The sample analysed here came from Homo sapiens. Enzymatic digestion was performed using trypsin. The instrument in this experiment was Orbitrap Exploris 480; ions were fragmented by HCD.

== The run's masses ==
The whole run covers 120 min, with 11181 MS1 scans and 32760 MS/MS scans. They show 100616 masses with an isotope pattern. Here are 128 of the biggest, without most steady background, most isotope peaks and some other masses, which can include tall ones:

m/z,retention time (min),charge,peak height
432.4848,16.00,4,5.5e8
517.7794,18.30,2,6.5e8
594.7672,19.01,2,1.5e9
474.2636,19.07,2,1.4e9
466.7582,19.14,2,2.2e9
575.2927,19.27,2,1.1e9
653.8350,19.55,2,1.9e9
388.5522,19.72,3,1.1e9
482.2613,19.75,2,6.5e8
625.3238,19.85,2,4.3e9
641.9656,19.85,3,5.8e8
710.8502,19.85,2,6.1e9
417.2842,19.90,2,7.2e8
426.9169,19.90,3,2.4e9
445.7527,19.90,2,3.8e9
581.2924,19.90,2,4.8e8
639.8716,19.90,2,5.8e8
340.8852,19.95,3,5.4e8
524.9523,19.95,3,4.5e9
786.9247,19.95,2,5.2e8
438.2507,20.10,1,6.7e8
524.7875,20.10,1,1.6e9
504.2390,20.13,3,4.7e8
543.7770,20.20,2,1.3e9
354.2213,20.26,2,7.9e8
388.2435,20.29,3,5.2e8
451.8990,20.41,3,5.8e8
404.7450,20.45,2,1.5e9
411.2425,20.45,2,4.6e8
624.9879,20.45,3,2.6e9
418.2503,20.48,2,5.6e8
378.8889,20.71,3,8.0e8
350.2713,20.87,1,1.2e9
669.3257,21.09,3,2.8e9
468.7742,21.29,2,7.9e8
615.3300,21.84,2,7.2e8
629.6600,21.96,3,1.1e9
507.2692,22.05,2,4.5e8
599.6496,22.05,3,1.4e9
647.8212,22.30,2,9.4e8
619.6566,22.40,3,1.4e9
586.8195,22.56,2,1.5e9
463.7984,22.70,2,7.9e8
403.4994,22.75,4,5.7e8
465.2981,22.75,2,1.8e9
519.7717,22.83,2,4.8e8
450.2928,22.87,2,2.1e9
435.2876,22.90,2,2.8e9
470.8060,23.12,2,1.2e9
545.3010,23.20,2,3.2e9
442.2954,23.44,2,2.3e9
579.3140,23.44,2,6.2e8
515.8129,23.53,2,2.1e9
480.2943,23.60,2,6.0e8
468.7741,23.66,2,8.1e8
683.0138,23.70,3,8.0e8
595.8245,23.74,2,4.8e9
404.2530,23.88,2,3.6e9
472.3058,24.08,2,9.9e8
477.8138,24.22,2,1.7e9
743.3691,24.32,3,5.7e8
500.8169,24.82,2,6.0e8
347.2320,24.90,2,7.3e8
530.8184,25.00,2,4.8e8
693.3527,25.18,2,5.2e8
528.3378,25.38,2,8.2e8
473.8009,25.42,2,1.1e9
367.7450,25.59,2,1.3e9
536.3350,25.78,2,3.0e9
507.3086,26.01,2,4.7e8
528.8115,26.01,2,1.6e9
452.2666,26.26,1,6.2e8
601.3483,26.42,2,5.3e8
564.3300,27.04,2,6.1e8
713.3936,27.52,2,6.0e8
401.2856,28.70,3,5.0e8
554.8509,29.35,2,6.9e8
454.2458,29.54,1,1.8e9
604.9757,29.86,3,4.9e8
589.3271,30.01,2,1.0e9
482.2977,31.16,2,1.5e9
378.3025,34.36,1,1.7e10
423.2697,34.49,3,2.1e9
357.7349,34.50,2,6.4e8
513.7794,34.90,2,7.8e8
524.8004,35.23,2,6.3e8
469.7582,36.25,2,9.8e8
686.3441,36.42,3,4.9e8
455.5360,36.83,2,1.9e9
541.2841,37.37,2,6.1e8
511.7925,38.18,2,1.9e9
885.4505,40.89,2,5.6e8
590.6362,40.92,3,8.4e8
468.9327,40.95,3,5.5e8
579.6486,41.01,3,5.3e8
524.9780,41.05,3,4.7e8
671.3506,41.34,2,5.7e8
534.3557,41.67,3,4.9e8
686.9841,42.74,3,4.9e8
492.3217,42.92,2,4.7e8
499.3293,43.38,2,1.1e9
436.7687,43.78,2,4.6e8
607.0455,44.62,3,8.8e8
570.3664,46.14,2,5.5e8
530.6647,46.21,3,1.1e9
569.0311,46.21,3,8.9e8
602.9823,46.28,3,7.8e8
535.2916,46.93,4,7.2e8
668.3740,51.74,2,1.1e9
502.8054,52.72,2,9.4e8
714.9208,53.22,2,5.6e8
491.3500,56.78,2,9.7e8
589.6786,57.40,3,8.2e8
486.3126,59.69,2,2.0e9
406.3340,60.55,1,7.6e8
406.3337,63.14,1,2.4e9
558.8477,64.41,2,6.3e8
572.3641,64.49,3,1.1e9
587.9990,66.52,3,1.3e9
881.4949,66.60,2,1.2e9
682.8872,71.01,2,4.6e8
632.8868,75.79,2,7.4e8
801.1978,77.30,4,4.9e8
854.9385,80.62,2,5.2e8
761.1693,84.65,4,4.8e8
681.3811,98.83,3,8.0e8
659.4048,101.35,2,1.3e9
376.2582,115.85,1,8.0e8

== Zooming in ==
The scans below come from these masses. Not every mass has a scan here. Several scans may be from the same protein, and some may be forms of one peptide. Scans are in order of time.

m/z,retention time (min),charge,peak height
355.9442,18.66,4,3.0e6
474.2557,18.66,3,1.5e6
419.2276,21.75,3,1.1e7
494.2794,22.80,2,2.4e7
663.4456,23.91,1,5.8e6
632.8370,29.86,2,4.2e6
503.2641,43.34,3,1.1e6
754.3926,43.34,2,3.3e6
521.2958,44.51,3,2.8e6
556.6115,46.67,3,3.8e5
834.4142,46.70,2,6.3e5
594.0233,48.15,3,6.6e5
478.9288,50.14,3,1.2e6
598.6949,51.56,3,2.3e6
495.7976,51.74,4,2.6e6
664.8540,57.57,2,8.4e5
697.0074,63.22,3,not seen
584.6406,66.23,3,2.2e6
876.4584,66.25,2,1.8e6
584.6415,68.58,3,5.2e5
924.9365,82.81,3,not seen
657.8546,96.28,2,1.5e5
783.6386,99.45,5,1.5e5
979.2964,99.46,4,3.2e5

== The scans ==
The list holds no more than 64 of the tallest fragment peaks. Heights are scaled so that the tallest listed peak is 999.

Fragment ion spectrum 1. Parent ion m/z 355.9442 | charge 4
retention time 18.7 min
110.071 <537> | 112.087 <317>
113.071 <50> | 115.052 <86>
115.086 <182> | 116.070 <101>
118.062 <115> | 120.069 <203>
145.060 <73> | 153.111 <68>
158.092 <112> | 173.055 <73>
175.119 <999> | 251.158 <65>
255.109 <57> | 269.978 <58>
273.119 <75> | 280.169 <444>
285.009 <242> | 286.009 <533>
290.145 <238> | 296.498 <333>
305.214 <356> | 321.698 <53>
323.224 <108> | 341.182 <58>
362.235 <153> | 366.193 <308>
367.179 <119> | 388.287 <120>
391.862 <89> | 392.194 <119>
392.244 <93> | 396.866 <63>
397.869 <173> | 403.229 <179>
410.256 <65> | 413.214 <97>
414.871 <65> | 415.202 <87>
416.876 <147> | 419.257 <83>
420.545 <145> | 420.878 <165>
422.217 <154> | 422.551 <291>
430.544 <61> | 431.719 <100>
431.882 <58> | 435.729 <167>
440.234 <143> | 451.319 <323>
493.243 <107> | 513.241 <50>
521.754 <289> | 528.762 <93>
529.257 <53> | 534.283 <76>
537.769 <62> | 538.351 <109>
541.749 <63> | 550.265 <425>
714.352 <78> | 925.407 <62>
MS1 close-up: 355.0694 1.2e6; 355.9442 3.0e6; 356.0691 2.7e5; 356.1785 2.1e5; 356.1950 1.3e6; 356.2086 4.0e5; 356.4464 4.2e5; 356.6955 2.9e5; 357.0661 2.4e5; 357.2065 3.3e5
Likeliest peptide: (tmtpro)-GGDRGDRLDR
Match confidence: high, 98%
From: Eukaryotic translation initiation factor 4 gamma 1 (EIF4G1, Q04637)
Fragment assignments:
y1 175.119
y4(2+) 280.169
whole tag 305.214
y7(3+) 296.498
imm. R-NH3 112.087
y6(2+) 366.193
y9-NH3(2+) 521.754
y2 290.145
y3 403.229
y7-NH3(2+) 435.729
b1 362.235
y1-NH3 158.092
y8-NH3(2+) 493.243
b6(2+) 431.719
b2 419.257
y6-NH3 714.352
b3 534.283
y2-NH3 273.119

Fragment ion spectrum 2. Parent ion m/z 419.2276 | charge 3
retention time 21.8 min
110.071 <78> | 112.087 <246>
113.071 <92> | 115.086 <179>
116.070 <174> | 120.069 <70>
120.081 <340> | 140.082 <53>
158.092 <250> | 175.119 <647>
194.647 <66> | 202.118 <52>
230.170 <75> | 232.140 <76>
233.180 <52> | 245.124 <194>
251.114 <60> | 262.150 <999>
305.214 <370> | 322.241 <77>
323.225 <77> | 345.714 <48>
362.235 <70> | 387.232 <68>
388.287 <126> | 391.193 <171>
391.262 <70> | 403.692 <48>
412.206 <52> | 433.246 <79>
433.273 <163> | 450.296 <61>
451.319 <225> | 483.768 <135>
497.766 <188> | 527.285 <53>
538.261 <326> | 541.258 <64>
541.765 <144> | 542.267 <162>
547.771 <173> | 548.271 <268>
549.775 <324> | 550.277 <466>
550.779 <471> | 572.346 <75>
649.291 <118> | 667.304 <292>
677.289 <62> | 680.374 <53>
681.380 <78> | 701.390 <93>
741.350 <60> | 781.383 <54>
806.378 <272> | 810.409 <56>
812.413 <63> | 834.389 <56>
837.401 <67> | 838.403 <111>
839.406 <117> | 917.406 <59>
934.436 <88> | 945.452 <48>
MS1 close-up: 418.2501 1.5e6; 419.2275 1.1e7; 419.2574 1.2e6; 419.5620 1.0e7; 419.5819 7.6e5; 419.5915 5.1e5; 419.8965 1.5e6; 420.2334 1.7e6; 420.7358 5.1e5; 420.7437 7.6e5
Likeliest peptide: (tmtpro)-QREFESR
Match confidence: high, 99%
From: Prelamin-A/C (LMNA, P02545)
Fragment assignments:
y2 262.150
y1 175.119
whole tag 305.214
imm. F 120.081
y4 538.261
y5 667.304
y6-NH3 806.378
y1-NH3 158.092
imm. R-NH3 112.087
y2-NH3 245.124
b5(2+) 497.766
y3 391.193
b1 433.273
y5-H2O 649.291
b3-NH3 701.390
b4(2+) 433.246
b2-NH3 572.346
y6(2+) 412.206
y6-NH3(2+) 403.692

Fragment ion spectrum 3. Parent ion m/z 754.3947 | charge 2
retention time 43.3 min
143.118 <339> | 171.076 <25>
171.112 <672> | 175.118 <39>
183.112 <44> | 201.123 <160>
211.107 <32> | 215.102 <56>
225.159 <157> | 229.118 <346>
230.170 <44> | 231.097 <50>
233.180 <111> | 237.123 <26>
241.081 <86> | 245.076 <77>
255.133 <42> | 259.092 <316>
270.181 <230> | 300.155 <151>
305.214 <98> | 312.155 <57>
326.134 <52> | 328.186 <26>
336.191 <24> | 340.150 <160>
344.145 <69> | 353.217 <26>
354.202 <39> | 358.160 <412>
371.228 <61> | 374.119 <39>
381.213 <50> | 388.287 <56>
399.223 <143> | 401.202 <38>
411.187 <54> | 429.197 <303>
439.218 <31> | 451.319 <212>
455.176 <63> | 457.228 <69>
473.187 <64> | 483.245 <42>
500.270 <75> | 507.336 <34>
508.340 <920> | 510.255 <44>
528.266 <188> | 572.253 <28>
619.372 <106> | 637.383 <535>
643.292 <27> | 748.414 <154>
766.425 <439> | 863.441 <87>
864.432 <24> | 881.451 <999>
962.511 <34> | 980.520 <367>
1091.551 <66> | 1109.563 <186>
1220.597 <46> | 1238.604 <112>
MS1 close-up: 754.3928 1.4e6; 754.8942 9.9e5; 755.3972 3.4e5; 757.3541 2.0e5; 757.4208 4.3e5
Likeliest peptide: VAVEEVDEEGK(tmtpro)
Match confidence: high, 99%
From: Prelamin-A/C (LMNA, P02545)
Fragment assignments:
y5 881.451
y2 508.340
b2 171.112
y3 637.383
y4 766.425
int(VEE) 358.160
y6 980.520
int(VE) 229.118
a2 143.118
int(EE) 259.092
int(AVEE) 429.197
b3 270.181
y1 451.319
b5 528.266
y7 1109.563
int(VEE-H2O) 340.150
int(VE-CO) 201.123
y4-H2O 748.414
int(AVE) 300.155
b4 399.223
y8 1238.604
y3-H2O 619.372
whole tag 305.214
y5-H2O 863.441
int(EE-H2O) 241.081
int(DE) 245.076
a5 500.270
int(EVD) 344.145
int(VEEV) 457.228
y7-H2O 1091.551
int(EEVD) 473.187
a4 371.228
int(VD) 215.102
int(EVD-H2O) 326.134
int(EE-CO) 231.097
b4-H2O 381.213
y8-H2O 1220.597
b5-H2O 510.255
int(DEE) 374.119
y6-H2O 962.511
int(VE-H2O) 211.107
y5-NH3 864.432

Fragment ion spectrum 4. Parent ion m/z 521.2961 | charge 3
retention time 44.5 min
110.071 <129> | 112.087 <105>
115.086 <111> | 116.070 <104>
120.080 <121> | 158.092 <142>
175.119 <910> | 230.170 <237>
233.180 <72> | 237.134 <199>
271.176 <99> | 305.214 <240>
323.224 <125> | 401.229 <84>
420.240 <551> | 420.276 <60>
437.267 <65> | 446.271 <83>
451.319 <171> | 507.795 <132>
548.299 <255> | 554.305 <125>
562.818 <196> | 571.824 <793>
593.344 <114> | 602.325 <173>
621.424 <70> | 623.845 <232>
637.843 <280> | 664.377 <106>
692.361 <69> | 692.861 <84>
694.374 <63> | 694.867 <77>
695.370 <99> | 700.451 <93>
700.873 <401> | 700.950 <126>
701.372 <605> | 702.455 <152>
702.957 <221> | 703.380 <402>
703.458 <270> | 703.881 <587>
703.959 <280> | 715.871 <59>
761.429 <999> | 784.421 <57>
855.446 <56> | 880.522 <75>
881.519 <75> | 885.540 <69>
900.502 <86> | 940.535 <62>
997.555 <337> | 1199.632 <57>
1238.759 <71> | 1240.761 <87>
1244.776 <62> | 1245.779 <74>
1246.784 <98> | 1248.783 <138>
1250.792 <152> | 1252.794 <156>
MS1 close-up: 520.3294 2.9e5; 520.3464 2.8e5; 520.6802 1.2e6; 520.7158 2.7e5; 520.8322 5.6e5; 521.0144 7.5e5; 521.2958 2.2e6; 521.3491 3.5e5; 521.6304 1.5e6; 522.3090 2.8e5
Likeliest peptide: (tmtpro)-DQPRPAFSAIR
Match confidence: high, 99%
From: Complement C1q subcomponent subunit A (C1QA, P02745)
Fragment assignments:
y7 761.429
y1 175.119
y10(2+) 571.824
b1 420.240
y9-NH3 997.555
b9(2+) 637.843
b2 548.299
whole tag 305.214
y10-H2O(2+) 562.818
b8(2+) 602.325
y1-NH3 158.092
y9(2+) 507.795
imm. F 120.080
y5 593.344
y6 664.377
imm. R-NH3 112.087
y2-NH3 271.176
y8-NH3 900.502
b4(2+) 401.229
y4 446.271
b4-NH3 784.421

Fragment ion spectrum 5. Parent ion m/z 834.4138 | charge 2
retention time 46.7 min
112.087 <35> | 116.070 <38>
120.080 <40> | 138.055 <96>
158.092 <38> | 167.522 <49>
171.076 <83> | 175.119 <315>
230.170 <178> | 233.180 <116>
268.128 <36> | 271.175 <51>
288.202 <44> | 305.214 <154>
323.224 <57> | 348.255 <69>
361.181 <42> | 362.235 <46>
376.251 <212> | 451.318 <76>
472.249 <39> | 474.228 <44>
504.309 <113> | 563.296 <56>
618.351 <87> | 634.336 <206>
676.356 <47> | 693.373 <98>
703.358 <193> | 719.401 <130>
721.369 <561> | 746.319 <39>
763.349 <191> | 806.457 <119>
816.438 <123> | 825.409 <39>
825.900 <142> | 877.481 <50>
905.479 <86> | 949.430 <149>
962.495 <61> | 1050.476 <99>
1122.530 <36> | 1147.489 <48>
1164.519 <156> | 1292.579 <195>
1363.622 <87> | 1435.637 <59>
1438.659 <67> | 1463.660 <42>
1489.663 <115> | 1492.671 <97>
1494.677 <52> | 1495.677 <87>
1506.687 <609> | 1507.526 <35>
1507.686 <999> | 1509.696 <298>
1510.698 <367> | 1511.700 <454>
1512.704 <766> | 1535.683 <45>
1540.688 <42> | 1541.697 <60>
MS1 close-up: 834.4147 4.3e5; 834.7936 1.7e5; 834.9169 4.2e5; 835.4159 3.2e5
Likeliest peptide: (tmtpro)-AQNTWGC(cam)GNSLR
Match confidence: high, 99%
From: Prelamin-A/C (LMNA, P02545)
Fragment assignments:
y1 175.119
b1 376.251
y11 1292.579
y7 763.349
y10 1164.519
whole tag 305.214
y8 949.430
parent-NH3(2+) 825.900
b4 719.401
b2 504.309
y9 1050.476
b3 618.351
b5 905.479
a1 348.255
b6 962.495
y2-NH3 271.175
a5 877.481
y10-NH3 1147.489
y2 288.202
parent-H2O(2+) 825.409
y7-NH3 746.319
y4-NH3 472.249
y1-NH3 158.092
b7 1122.530
imm. R-NH3 112.087

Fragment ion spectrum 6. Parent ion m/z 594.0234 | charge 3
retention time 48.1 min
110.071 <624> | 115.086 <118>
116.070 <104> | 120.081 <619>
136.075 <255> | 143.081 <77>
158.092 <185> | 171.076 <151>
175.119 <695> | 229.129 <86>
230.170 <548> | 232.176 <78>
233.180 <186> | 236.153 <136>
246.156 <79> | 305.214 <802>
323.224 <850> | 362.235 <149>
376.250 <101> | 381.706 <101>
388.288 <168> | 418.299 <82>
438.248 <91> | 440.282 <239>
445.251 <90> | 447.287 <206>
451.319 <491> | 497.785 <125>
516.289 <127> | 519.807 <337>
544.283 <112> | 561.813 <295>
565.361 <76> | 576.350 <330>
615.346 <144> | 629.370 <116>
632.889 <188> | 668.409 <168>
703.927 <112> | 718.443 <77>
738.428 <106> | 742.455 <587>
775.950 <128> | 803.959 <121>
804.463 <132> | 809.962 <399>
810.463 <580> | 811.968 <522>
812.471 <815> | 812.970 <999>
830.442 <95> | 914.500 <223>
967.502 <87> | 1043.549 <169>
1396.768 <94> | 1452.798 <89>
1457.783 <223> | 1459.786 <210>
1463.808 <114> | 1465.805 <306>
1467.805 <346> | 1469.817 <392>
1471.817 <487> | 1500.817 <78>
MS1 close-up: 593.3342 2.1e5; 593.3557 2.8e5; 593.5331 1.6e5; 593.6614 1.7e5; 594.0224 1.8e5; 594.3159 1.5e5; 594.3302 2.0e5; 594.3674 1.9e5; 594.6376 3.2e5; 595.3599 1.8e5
Likeliest peptide: (tmtpro)-K(tmtpro)EGDLIAAQAR
Match confidence: high, 99%
From: Prelamin-A/C (LMNA, P02545)
Fragment assignments:
whole tag 305.214
y1 175.119
y7 742.455
b4(2+) 519.807
b5(2+) 576.350
y9 914.500
b6(2+) 632.889
y1-NH3 158.092
y10 1043.549
b7(2+) 668.409
y5 516.289
y6 629.370
b8(2+) 703.927
y4 445.251
y2-NH3 229.129
y2 246.156

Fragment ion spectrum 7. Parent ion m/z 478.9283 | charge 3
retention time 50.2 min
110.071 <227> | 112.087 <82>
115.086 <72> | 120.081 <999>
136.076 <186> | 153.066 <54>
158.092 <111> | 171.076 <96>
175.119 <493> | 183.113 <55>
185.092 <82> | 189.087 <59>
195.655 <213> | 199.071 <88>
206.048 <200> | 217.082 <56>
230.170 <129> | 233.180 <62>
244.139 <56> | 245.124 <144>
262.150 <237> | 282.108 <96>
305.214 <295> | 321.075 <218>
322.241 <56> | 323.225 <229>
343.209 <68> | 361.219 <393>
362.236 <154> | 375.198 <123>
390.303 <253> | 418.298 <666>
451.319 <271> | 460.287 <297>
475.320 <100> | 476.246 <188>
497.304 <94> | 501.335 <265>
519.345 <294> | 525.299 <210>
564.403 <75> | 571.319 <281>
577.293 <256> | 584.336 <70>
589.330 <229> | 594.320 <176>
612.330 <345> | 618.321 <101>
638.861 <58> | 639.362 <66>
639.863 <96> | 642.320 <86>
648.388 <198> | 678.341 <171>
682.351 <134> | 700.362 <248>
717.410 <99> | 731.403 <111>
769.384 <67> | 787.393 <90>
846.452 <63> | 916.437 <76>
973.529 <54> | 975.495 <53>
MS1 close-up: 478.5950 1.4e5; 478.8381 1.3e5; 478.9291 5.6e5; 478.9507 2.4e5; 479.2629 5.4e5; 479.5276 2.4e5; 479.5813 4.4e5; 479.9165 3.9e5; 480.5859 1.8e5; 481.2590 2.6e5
Likeliest peptide: (tmtpro)-ITESE(-h2o)EVVSR
Match confidence: medium, 75%
Not ruled out: (tmtpro)-ITESEE(-h2o)VVSR (very low, 10%); (tmtpro)-ITES(-h2o)EEVVSR (very low, 5%)
The peaks do not settle the modification site.
From: Prelamin-A/C (LMNA, P02545)
Fragment assignments, taking the likeliest candidate:
b1 418.298
y1 175.119
y3 361.219
y4 460.287
whole tag 305.214
b2 519.345
y5-H2O 571.319
b2-H2O 501.335
a1 390.303
y6 700.362
y2 262.150
y5 589.330
b3 648.388
y2-NH3 245.124
y6-H2O 682.351
y1-NH3 158.092
b4-H2O 717.410
int(SE(-h2o)-CO) 171.076
y7 787.393
int(SE(-h2o)) 199.071
imm. R-NH3 112.087
y8 916.437
y3-H2O 343.209
y7-H2O 769.384
b5 846.452
int(ES-CO) 189.087
int(ES) 217.082
y2-H2O 244.139
b6 975.495

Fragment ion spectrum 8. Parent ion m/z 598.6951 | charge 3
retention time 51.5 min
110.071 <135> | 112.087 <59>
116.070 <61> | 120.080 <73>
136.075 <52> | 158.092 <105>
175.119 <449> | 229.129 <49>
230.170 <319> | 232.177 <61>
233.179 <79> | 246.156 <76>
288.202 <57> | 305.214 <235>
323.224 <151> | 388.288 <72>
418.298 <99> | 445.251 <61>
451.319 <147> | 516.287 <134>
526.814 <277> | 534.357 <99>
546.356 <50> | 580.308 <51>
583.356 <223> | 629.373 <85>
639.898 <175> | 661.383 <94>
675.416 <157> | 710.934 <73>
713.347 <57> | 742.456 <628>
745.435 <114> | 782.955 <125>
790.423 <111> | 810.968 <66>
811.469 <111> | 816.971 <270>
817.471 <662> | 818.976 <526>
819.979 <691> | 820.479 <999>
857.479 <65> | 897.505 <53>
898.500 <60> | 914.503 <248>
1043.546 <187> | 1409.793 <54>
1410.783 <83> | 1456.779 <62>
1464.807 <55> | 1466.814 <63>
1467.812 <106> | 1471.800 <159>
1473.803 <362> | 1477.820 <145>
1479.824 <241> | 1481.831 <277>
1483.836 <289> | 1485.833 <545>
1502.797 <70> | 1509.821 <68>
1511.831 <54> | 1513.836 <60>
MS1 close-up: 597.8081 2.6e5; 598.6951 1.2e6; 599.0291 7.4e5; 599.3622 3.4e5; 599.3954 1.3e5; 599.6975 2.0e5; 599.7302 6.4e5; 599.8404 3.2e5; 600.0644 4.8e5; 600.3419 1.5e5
Relative to scan 6, this peptide measures about 14.02 Da heavier. The peaks in common include that scan's y1, y2, y4, y5, y6, y7 and y9. Moved by the same mass, divided by the ion's charge: that scan's b4(2+) to 526.814, b5(2+) to 583.356, b6(2+) to 639.898, b7(2+) to 675.416, b8(2+) to 710.934.
Likeliest peptide: (tmtpro)-K(tmtpro)E(me)GDLIAAQAR
Match confidence: fairly high, 90%
From: Prelamin-A/C (LMNA, P02545)
Fragment assignments:
y7 742.456
y1 175.119
b4(2+) 526.814
y9 914.503
whole tag 305.214
b5(2+) 583.356
b6(2+) 639.898
b7(2+) 675.416
y5 516.287
y1-NH3 158.092
y6 629.373
y2 246.156
b8(2+) 710.934
y8 857.479
y4 445.251
imm. R-NH3 112.087
y2-NH3 229.129

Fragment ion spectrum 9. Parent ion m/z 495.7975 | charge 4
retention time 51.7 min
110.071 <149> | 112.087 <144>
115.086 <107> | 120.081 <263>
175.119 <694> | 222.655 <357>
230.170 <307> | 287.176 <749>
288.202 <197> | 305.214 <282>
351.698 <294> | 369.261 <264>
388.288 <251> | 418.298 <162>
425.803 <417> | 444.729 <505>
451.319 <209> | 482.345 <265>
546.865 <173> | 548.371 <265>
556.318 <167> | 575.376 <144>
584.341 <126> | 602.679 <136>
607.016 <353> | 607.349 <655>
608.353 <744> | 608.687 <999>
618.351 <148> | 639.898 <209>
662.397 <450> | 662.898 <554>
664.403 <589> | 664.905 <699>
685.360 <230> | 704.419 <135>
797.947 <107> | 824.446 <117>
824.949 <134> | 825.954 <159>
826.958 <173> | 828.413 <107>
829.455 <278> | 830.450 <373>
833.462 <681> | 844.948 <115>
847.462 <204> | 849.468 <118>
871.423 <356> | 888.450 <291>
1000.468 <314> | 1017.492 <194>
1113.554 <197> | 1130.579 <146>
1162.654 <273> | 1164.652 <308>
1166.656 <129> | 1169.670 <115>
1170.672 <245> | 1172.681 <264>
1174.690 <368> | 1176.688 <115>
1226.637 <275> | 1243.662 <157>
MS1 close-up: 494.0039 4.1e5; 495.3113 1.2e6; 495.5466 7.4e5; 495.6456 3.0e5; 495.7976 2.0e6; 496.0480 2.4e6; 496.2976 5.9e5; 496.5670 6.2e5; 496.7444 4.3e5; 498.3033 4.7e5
Likeliest peptide: (tmtpro)-K(tmtpro)LLEGEEERLR
Match confidence: high, 99%
From: Prelamin-A/C (LMNA, P02545)
Fragment assignments:
y4(2+) 287.176
y1 175.119
y7(2+) 444.729
b2(2+) 425.803
y3(2+) 222.655
y7-NH3 871.423
y8-NH3 1000.468
y5(2+) 351.698
y7 888.450
whole tag 305.214
y10-NH3 1226.637
b3(2+) 482.345
b1(2+) 369.261
y5-NH3 685.360
b6(2+) 639.898
y2 288.202
y9-NH3 1113.554
y8 1017.492
b4(2+) 546.865
y4-NH3 556.318
y10 1243.662
y9 1130.579
imm. R-NH3 112.087
b5(2+) 575.376
b7(2+) 704.419

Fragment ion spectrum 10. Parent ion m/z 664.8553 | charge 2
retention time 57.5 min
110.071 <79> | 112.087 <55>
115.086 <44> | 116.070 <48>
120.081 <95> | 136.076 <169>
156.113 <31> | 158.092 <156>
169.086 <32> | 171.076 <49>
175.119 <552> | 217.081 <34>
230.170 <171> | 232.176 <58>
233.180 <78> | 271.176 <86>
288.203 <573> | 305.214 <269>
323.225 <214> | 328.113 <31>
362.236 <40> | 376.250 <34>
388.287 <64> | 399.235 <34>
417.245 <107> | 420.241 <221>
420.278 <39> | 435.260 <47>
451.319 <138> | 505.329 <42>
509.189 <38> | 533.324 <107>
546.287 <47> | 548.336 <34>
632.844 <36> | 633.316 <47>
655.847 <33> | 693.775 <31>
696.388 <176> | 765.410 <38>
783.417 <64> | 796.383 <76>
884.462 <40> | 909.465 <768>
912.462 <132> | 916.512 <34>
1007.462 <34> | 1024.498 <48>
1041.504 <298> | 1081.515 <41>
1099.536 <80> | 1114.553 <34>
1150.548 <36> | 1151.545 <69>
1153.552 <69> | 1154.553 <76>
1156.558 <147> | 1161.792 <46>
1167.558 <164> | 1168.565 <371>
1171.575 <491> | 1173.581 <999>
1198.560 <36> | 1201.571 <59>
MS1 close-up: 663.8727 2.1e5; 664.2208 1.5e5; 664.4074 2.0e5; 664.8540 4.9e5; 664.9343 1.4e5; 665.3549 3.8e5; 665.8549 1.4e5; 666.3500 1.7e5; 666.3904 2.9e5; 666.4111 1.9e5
Likeliest peptide: (tmtpro)-N(deam)IYSEELR
Match confidence: high, 99%
From: Prelamin-A/C (LMNA, P02545)
Fragment assignments:
y7 909.465
y2 288.203
y1 175.119
b6 1041.504
whole tag 305.214
b1 420.241
b3 696.388
imm. Y 136.076
y1-NH3 158.092
b5 912.462
b2 533.324
y3 417.245
y2-NH3 271.176
y6 796.383
b4 783.417
imm. R-NH3 112.087
y4 546.287
y5 633.316
a2 505.329
a5 884.462
b4-H2O 765.410
int(YSEE) 509.189
y3-H2O 399.235
int(SE) 217.081
parent-H2O(2+) 655.847

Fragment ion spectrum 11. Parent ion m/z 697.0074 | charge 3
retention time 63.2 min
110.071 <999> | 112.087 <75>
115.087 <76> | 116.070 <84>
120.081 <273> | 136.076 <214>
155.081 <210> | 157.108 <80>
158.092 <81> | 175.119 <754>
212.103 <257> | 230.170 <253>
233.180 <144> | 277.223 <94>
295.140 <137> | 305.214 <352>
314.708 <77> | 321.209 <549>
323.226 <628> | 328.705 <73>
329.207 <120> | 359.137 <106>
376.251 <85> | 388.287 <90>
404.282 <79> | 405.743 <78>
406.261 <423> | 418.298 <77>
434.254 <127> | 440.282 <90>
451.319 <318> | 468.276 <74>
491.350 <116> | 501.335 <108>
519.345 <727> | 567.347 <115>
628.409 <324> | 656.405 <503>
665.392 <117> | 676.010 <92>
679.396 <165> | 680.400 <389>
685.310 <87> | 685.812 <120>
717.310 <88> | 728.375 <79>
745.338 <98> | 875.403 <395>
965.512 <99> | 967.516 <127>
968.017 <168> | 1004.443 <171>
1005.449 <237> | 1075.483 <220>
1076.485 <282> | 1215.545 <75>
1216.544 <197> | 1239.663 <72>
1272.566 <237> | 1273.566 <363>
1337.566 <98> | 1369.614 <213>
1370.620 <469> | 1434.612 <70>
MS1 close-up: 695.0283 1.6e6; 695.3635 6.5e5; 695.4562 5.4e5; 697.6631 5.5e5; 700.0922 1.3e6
Likeliest peptide: (tmtpro)-TLHPGGM(ox)AEGGYFFER
Match confidence: high, 99%
From: Cell migration-inducing and hyaluronan-binding protein (CEMIP, Q8WUJ3)
Fragment assignments:
imm. H 110.071
y1 175.119
b2 519.345
b3 656.405
b1 406.261
y7 875.403
y12-CH4SO M+1 1273.566
whole tag 305.214
a3 628.409
y9 M+1 1076.485
imm. F 120.081
int(PGG) 212.103
y12-CH4SO 1272.566
y9 1075.483
imm. Y 136.076
y13-CH4SO 1369.614
int(PG) 155.081
y8 1004.443
b6(2+) 434.254
y13-CH4SO(2+) M+1 685.812
a2 491.350
b2-H2O 501.335
int(PGGM(ox)) 359.137
y13(2+) 717.310
y13-CH4SO(2+) 685.310
y1-NH3 158.092
y1-H2O 157.108
b5(2+) 405.743
y11-CH4SO 1215.545
imm. R-NH3 112.087
b3(2+) 328.705

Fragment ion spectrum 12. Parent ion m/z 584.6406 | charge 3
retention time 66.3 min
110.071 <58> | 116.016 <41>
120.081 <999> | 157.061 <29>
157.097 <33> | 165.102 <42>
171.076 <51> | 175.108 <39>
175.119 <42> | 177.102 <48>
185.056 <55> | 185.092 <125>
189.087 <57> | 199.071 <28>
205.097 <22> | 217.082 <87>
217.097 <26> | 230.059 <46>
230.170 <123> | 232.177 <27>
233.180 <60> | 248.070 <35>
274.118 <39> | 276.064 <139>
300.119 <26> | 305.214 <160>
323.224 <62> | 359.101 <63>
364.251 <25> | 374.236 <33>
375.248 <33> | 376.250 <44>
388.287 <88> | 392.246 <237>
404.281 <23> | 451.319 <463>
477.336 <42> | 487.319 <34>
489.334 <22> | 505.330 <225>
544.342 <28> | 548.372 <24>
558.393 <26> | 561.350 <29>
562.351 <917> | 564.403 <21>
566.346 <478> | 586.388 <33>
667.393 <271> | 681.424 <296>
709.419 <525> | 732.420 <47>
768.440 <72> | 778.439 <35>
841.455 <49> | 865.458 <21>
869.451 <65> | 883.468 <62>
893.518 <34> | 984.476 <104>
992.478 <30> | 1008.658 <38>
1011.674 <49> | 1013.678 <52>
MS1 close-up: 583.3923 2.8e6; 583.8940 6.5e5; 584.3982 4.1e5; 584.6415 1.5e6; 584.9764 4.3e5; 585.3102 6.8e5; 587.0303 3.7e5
Likeliest peptide: (tmtpro)-SLGFC(cam)DTTN(deam)K(tmtpro)
Match confidence: high, 99%
From: Complement C1q subcomponent subunit A (C1QA, P02745)
Fragment assignments:
imm. F 120.081
b3 562.351
b4 709.419
y2 566.346
y1 451.319
a4 681.424
y3 667.393
b1 392.246
b2 505.330
whole tag 305.214
int(C(cam)D) 276.064
b6 984.476
int(DT) 217.082
y4 768.440
b5 869.451
y5 883.468
int(DT-CO) 189.087
a5 841.455
int(GF-CO) 177.102
a2 477.336
int(C(cam)D-CO) 248.070
b2-H2O 487.319
int(DT-H2O) 199.071
b3-H2O 544.342
a1 364.251
int(GF) 205.097
y5-H2O 865.458

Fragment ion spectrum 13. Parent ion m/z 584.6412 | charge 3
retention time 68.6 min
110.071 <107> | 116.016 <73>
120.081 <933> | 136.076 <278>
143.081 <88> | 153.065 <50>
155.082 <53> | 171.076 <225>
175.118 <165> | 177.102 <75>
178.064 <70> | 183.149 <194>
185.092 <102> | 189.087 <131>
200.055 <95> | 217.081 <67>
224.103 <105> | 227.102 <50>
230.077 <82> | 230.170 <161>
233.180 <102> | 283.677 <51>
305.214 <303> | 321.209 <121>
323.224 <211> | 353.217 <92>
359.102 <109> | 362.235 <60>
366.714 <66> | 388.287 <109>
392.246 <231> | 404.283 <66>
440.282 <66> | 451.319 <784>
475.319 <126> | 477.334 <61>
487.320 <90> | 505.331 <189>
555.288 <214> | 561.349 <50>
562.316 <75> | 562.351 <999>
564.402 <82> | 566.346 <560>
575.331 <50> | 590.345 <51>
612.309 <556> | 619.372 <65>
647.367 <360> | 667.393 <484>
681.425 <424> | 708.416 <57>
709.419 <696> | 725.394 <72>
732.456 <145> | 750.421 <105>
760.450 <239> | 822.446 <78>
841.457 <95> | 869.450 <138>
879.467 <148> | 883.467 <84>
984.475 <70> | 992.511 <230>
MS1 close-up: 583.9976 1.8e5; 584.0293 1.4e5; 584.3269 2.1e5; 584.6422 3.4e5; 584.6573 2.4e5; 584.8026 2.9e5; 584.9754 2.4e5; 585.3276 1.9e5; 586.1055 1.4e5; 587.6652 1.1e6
Same precursor as scan 12, but 2 min later. Shared peaks include that scan's b3, b4, b5, b6, y1, y2, y3 and y5.
Likeliest peptide: (tmtpro)-SLGFC(cam)DTTN(deam)K(tmtpro)
Match confidence: high, 99%
From: Complement C1q subcomponent subunit A (C1QA, P02745)
Fragment assignments:
b3 562.351
imm. F 120.081
y1 451.319
b4 709.419
y2 566.346
y3 667.393
a4 681.425
whole tag 305.214
b1 392.246
b2 505.331
b5 869.450
int(DT-CO) 189.087
a5 841.457
b2-H2O 487.320
y5 883.467
b6 984.475
int(DT) 217.081
a2 477.334
y2(2+) 283.677

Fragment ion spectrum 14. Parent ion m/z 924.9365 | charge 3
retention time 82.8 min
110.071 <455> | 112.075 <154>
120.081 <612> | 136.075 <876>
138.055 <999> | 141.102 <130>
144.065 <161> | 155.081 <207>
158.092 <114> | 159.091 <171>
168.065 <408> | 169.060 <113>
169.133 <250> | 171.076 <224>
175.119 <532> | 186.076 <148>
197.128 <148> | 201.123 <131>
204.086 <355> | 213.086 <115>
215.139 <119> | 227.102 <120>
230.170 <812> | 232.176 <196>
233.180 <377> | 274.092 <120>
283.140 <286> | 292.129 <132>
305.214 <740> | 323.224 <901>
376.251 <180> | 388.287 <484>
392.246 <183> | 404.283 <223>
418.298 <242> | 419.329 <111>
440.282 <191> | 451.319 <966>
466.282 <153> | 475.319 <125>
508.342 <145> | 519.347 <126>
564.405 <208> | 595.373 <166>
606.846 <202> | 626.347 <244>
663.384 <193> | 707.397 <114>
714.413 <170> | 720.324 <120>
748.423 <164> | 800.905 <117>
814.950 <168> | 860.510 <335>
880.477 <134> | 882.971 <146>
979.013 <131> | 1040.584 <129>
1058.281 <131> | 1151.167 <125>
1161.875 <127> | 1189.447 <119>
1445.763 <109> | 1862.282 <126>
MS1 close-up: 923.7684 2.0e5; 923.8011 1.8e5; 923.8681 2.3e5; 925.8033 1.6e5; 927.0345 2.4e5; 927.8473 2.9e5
Likeliest peptide: unidentified

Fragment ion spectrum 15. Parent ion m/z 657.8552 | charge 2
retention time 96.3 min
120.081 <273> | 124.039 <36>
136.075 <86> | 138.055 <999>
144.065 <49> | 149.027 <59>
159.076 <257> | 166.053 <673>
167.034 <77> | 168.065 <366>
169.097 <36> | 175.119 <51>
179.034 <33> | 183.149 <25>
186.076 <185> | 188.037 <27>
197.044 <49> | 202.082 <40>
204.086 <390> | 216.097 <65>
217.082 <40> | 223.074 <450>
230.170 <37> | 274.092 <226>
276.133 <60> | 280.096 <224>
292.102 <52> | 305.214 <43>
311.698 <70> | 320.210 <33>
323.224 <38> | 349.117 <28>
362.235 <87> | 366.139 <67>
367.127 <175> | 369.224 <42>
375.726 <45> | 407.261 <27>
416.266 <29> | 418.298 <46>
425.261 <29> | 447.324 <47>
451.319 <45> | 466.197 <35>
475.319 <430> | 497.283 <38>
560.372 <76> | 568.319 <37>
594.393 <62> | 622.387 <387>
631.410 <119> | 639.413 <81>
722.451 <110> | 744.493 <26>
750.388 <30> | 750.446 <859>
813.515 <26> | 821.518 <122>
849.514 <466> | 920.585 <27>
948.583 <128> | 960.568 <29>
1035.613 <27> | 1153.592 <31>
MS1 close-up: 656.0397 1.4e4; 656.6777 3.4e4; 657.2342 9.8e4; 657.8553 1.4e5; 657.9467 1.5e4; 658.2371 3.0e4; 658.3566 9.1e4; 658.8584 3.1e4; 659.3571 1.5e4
Likeliest peptide: (tmtpro)-GLFQVVSGGM(ox)
Match confidence: high, 99%
From: Complement C1q subcomponent subunit A (C1QA, P02745)
Fragment assignments:
b4 750.446
y1 166.053
b5 849.514
y2 223.074
b2 475.319
b3 622.387
imm. F 120.081
y2-CH4SO 159.076
y3 280.096
y4 367.127
b6 948.583
a5 821.518
a4 722.451
b1 362.235
y3-CH4SO 216.097
a3 594.393
int(FQ) 276.133
a2 447.324
whole tag 305.214
int(SGG) 202.082
y5 466.197
y4-H2O 349.117
a6 920.585
b7 1035.613

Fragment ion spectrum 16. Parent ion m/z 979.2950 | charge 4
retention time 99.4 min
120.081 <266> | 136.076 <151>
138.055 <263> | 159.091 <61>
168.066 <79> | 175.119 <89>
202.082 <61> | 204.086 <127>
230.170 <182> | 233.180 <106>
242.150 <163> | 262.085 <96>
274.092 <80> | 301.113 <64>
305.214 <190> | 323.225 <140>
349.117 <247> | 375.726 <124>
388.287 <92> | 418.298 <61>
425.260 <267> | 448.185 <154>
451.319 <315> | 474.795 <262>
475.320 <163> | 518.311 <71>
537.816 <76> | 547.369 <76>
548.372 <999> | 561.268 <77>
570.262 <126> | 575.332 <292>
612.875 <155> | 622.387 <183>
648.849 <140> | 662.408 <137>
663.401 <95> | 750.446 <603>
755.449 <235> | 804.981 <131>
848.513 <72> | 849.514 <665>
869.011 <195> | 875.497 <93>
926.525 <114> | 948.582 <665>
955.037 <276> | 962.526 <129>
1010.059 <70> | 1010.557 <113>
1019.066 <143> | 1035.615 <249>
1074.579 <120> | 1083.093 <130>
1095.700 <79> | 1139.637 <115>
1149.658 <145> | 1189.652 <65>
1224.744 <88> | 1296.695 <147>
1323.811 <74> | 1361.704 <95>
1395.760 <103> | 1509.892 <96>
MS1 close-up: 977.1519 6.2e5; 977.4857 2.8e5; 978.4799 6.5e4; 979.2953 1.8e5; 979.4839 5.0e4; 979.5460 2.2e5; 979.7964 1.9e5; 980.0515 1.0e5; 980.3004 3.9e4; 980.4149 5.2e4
Compared with scan 15, this peptide measures about 2599.46 Da heavier. The peaks in common include scan 15's b2, b3, b4, b5, b6 and b7.
Likeliest peptide: (tmtpro)-GLFQVVSGGM(ox)VLQLQQGDQVWVEK(tmtpro)DPK(tmtpro)
Match confidence: high, 99%
From: Complement C1q subcomponent subunit A (C1QA, P02745)
Fragment assignments:
y2 548.372
b6 948.582
b5 849.514
b4 750.446
y1 451.319
y11(2+) 955.037
imm. F 120.081
b7 1035.615
int(SGGM(ox)) 349.117
y7(2+) 755.449
y9(2+) 869.011
whole tag 305.214
b3 622.387
b2 475.320
int(LQ) 242.150
y5(2+) 612.875
b10 1296.695
b9 1149.658
y12(2+) 1019.066
y6(2+) 662.408
y8(2+) 804.981
y13(2+) 1083.093
y13-NH3(2+) 1074.579
y14(2+) 1139.637
y10(2+) 926.525
y12-NH3(2+) 1010.557
b11 1395.760
int(GGM(ox)) 262.085
y7 1509.892
y3 663.401
y5 1224.744
y4 1095.700
y6 1323.811
y12-H2O(2+) 1010.059
int(QGD) 301.113
imm. W 159.091
int(SGG) 202.082

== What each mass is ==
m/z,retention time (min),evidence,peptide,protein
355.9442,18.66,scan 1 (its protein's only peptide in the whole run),(tmtpro)-GGDRGDRLDR,EIF4G1 (rests on one peptide)
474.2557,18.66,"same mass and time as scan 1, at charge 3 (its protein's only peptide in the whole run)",(tmtpro)-GGDRGDRLDR,EIF4G1 (rests on one peptide)
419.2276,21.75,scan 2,(tmtpro)-QREFESR,LMNA
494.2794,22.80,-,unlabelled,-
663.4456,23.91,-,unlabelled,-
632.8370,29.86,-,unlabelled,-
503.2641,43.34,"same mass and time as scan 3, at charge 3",VAVEEVDEEGK(tmtpro),LMNA
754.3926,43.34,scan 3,VAVEEVDEEGK(tmtpro),LMNA
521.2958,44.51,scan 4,(tmtpro)-DQPRPAFSAIR,C1QA
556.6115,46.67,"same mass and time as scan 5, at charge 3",(tmtpro)-AQNTWGC(cam)GNSLR,LMNA
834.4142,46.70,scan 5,(tmtpro)-AQNTWGC(cam)GNSLR,LMNA
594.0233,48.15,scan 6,(tmtpro)-K(tmtpro)EGDLIAAQAR,LMNA
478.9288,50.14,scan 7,(tmtpro)-ITESE(-h2o)EVVSR (site uncertain),LMNA
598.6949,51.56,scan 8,(tmtpro)-K(tmtpro)E(me)GDLIAAQAR,LMNA
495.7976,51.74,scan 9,(tmtpro)-K(tmtpro)LLEGEEERLR,LMNA
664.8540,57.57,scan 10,(tmtpro)-N(deam)IYSEELR,LMNA
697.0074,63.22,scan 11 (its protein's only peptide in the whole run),(tmtpro)-TLHPGGM(ox)AEGGYFFER,CEMIP (rests on one peptide)
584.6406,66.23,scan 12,(tmtpro)-SLGFC(cam)DTTN(deam)K(tmtpro),C1QA
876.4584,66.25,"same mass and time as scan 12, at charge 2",(tmtpro)-SLGFC(cam)DTTN(deam)K(tmtpro),C1QA
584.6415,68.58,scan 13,(tmtpro)-SLGFC(cam)DTTN(deam)K(tmtpro),C1QA
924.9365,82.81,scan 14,unlabelled,-
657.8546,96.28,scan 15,(tmtpro)-GLFQVVSGGM(ox),C1QA
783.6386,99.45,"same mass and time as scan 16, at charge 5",(tmtpro)-GLFQVVSGGM(ox)VLQLQQGDQVWVEK(tmtpro)DPK(tmtpro),C1QA
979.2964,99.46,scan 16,(tmtpro)-GLFQVVSGGM(ox)VLQLQQGDQVWVEK(tmtpro)DPK(tmtpro),C1QA

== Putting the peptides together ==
- Scans 2, 3, 5, 6, 7, 8, 9 and 10: 7 peptides of Prelamin-A/C (LMNA, P02545). These scans cover residues 63-72, 123-133, 209-216, 234-240, 378-388, 440-450 and 516-527 of its 664 residues.
- Scans 4, 12, 13, 15 and 16: 4 peptides of Complement C1q subcomponent subunit A (C1QA, P02745). These scans cover residues 111-121 and 186-222 of its 245 residues.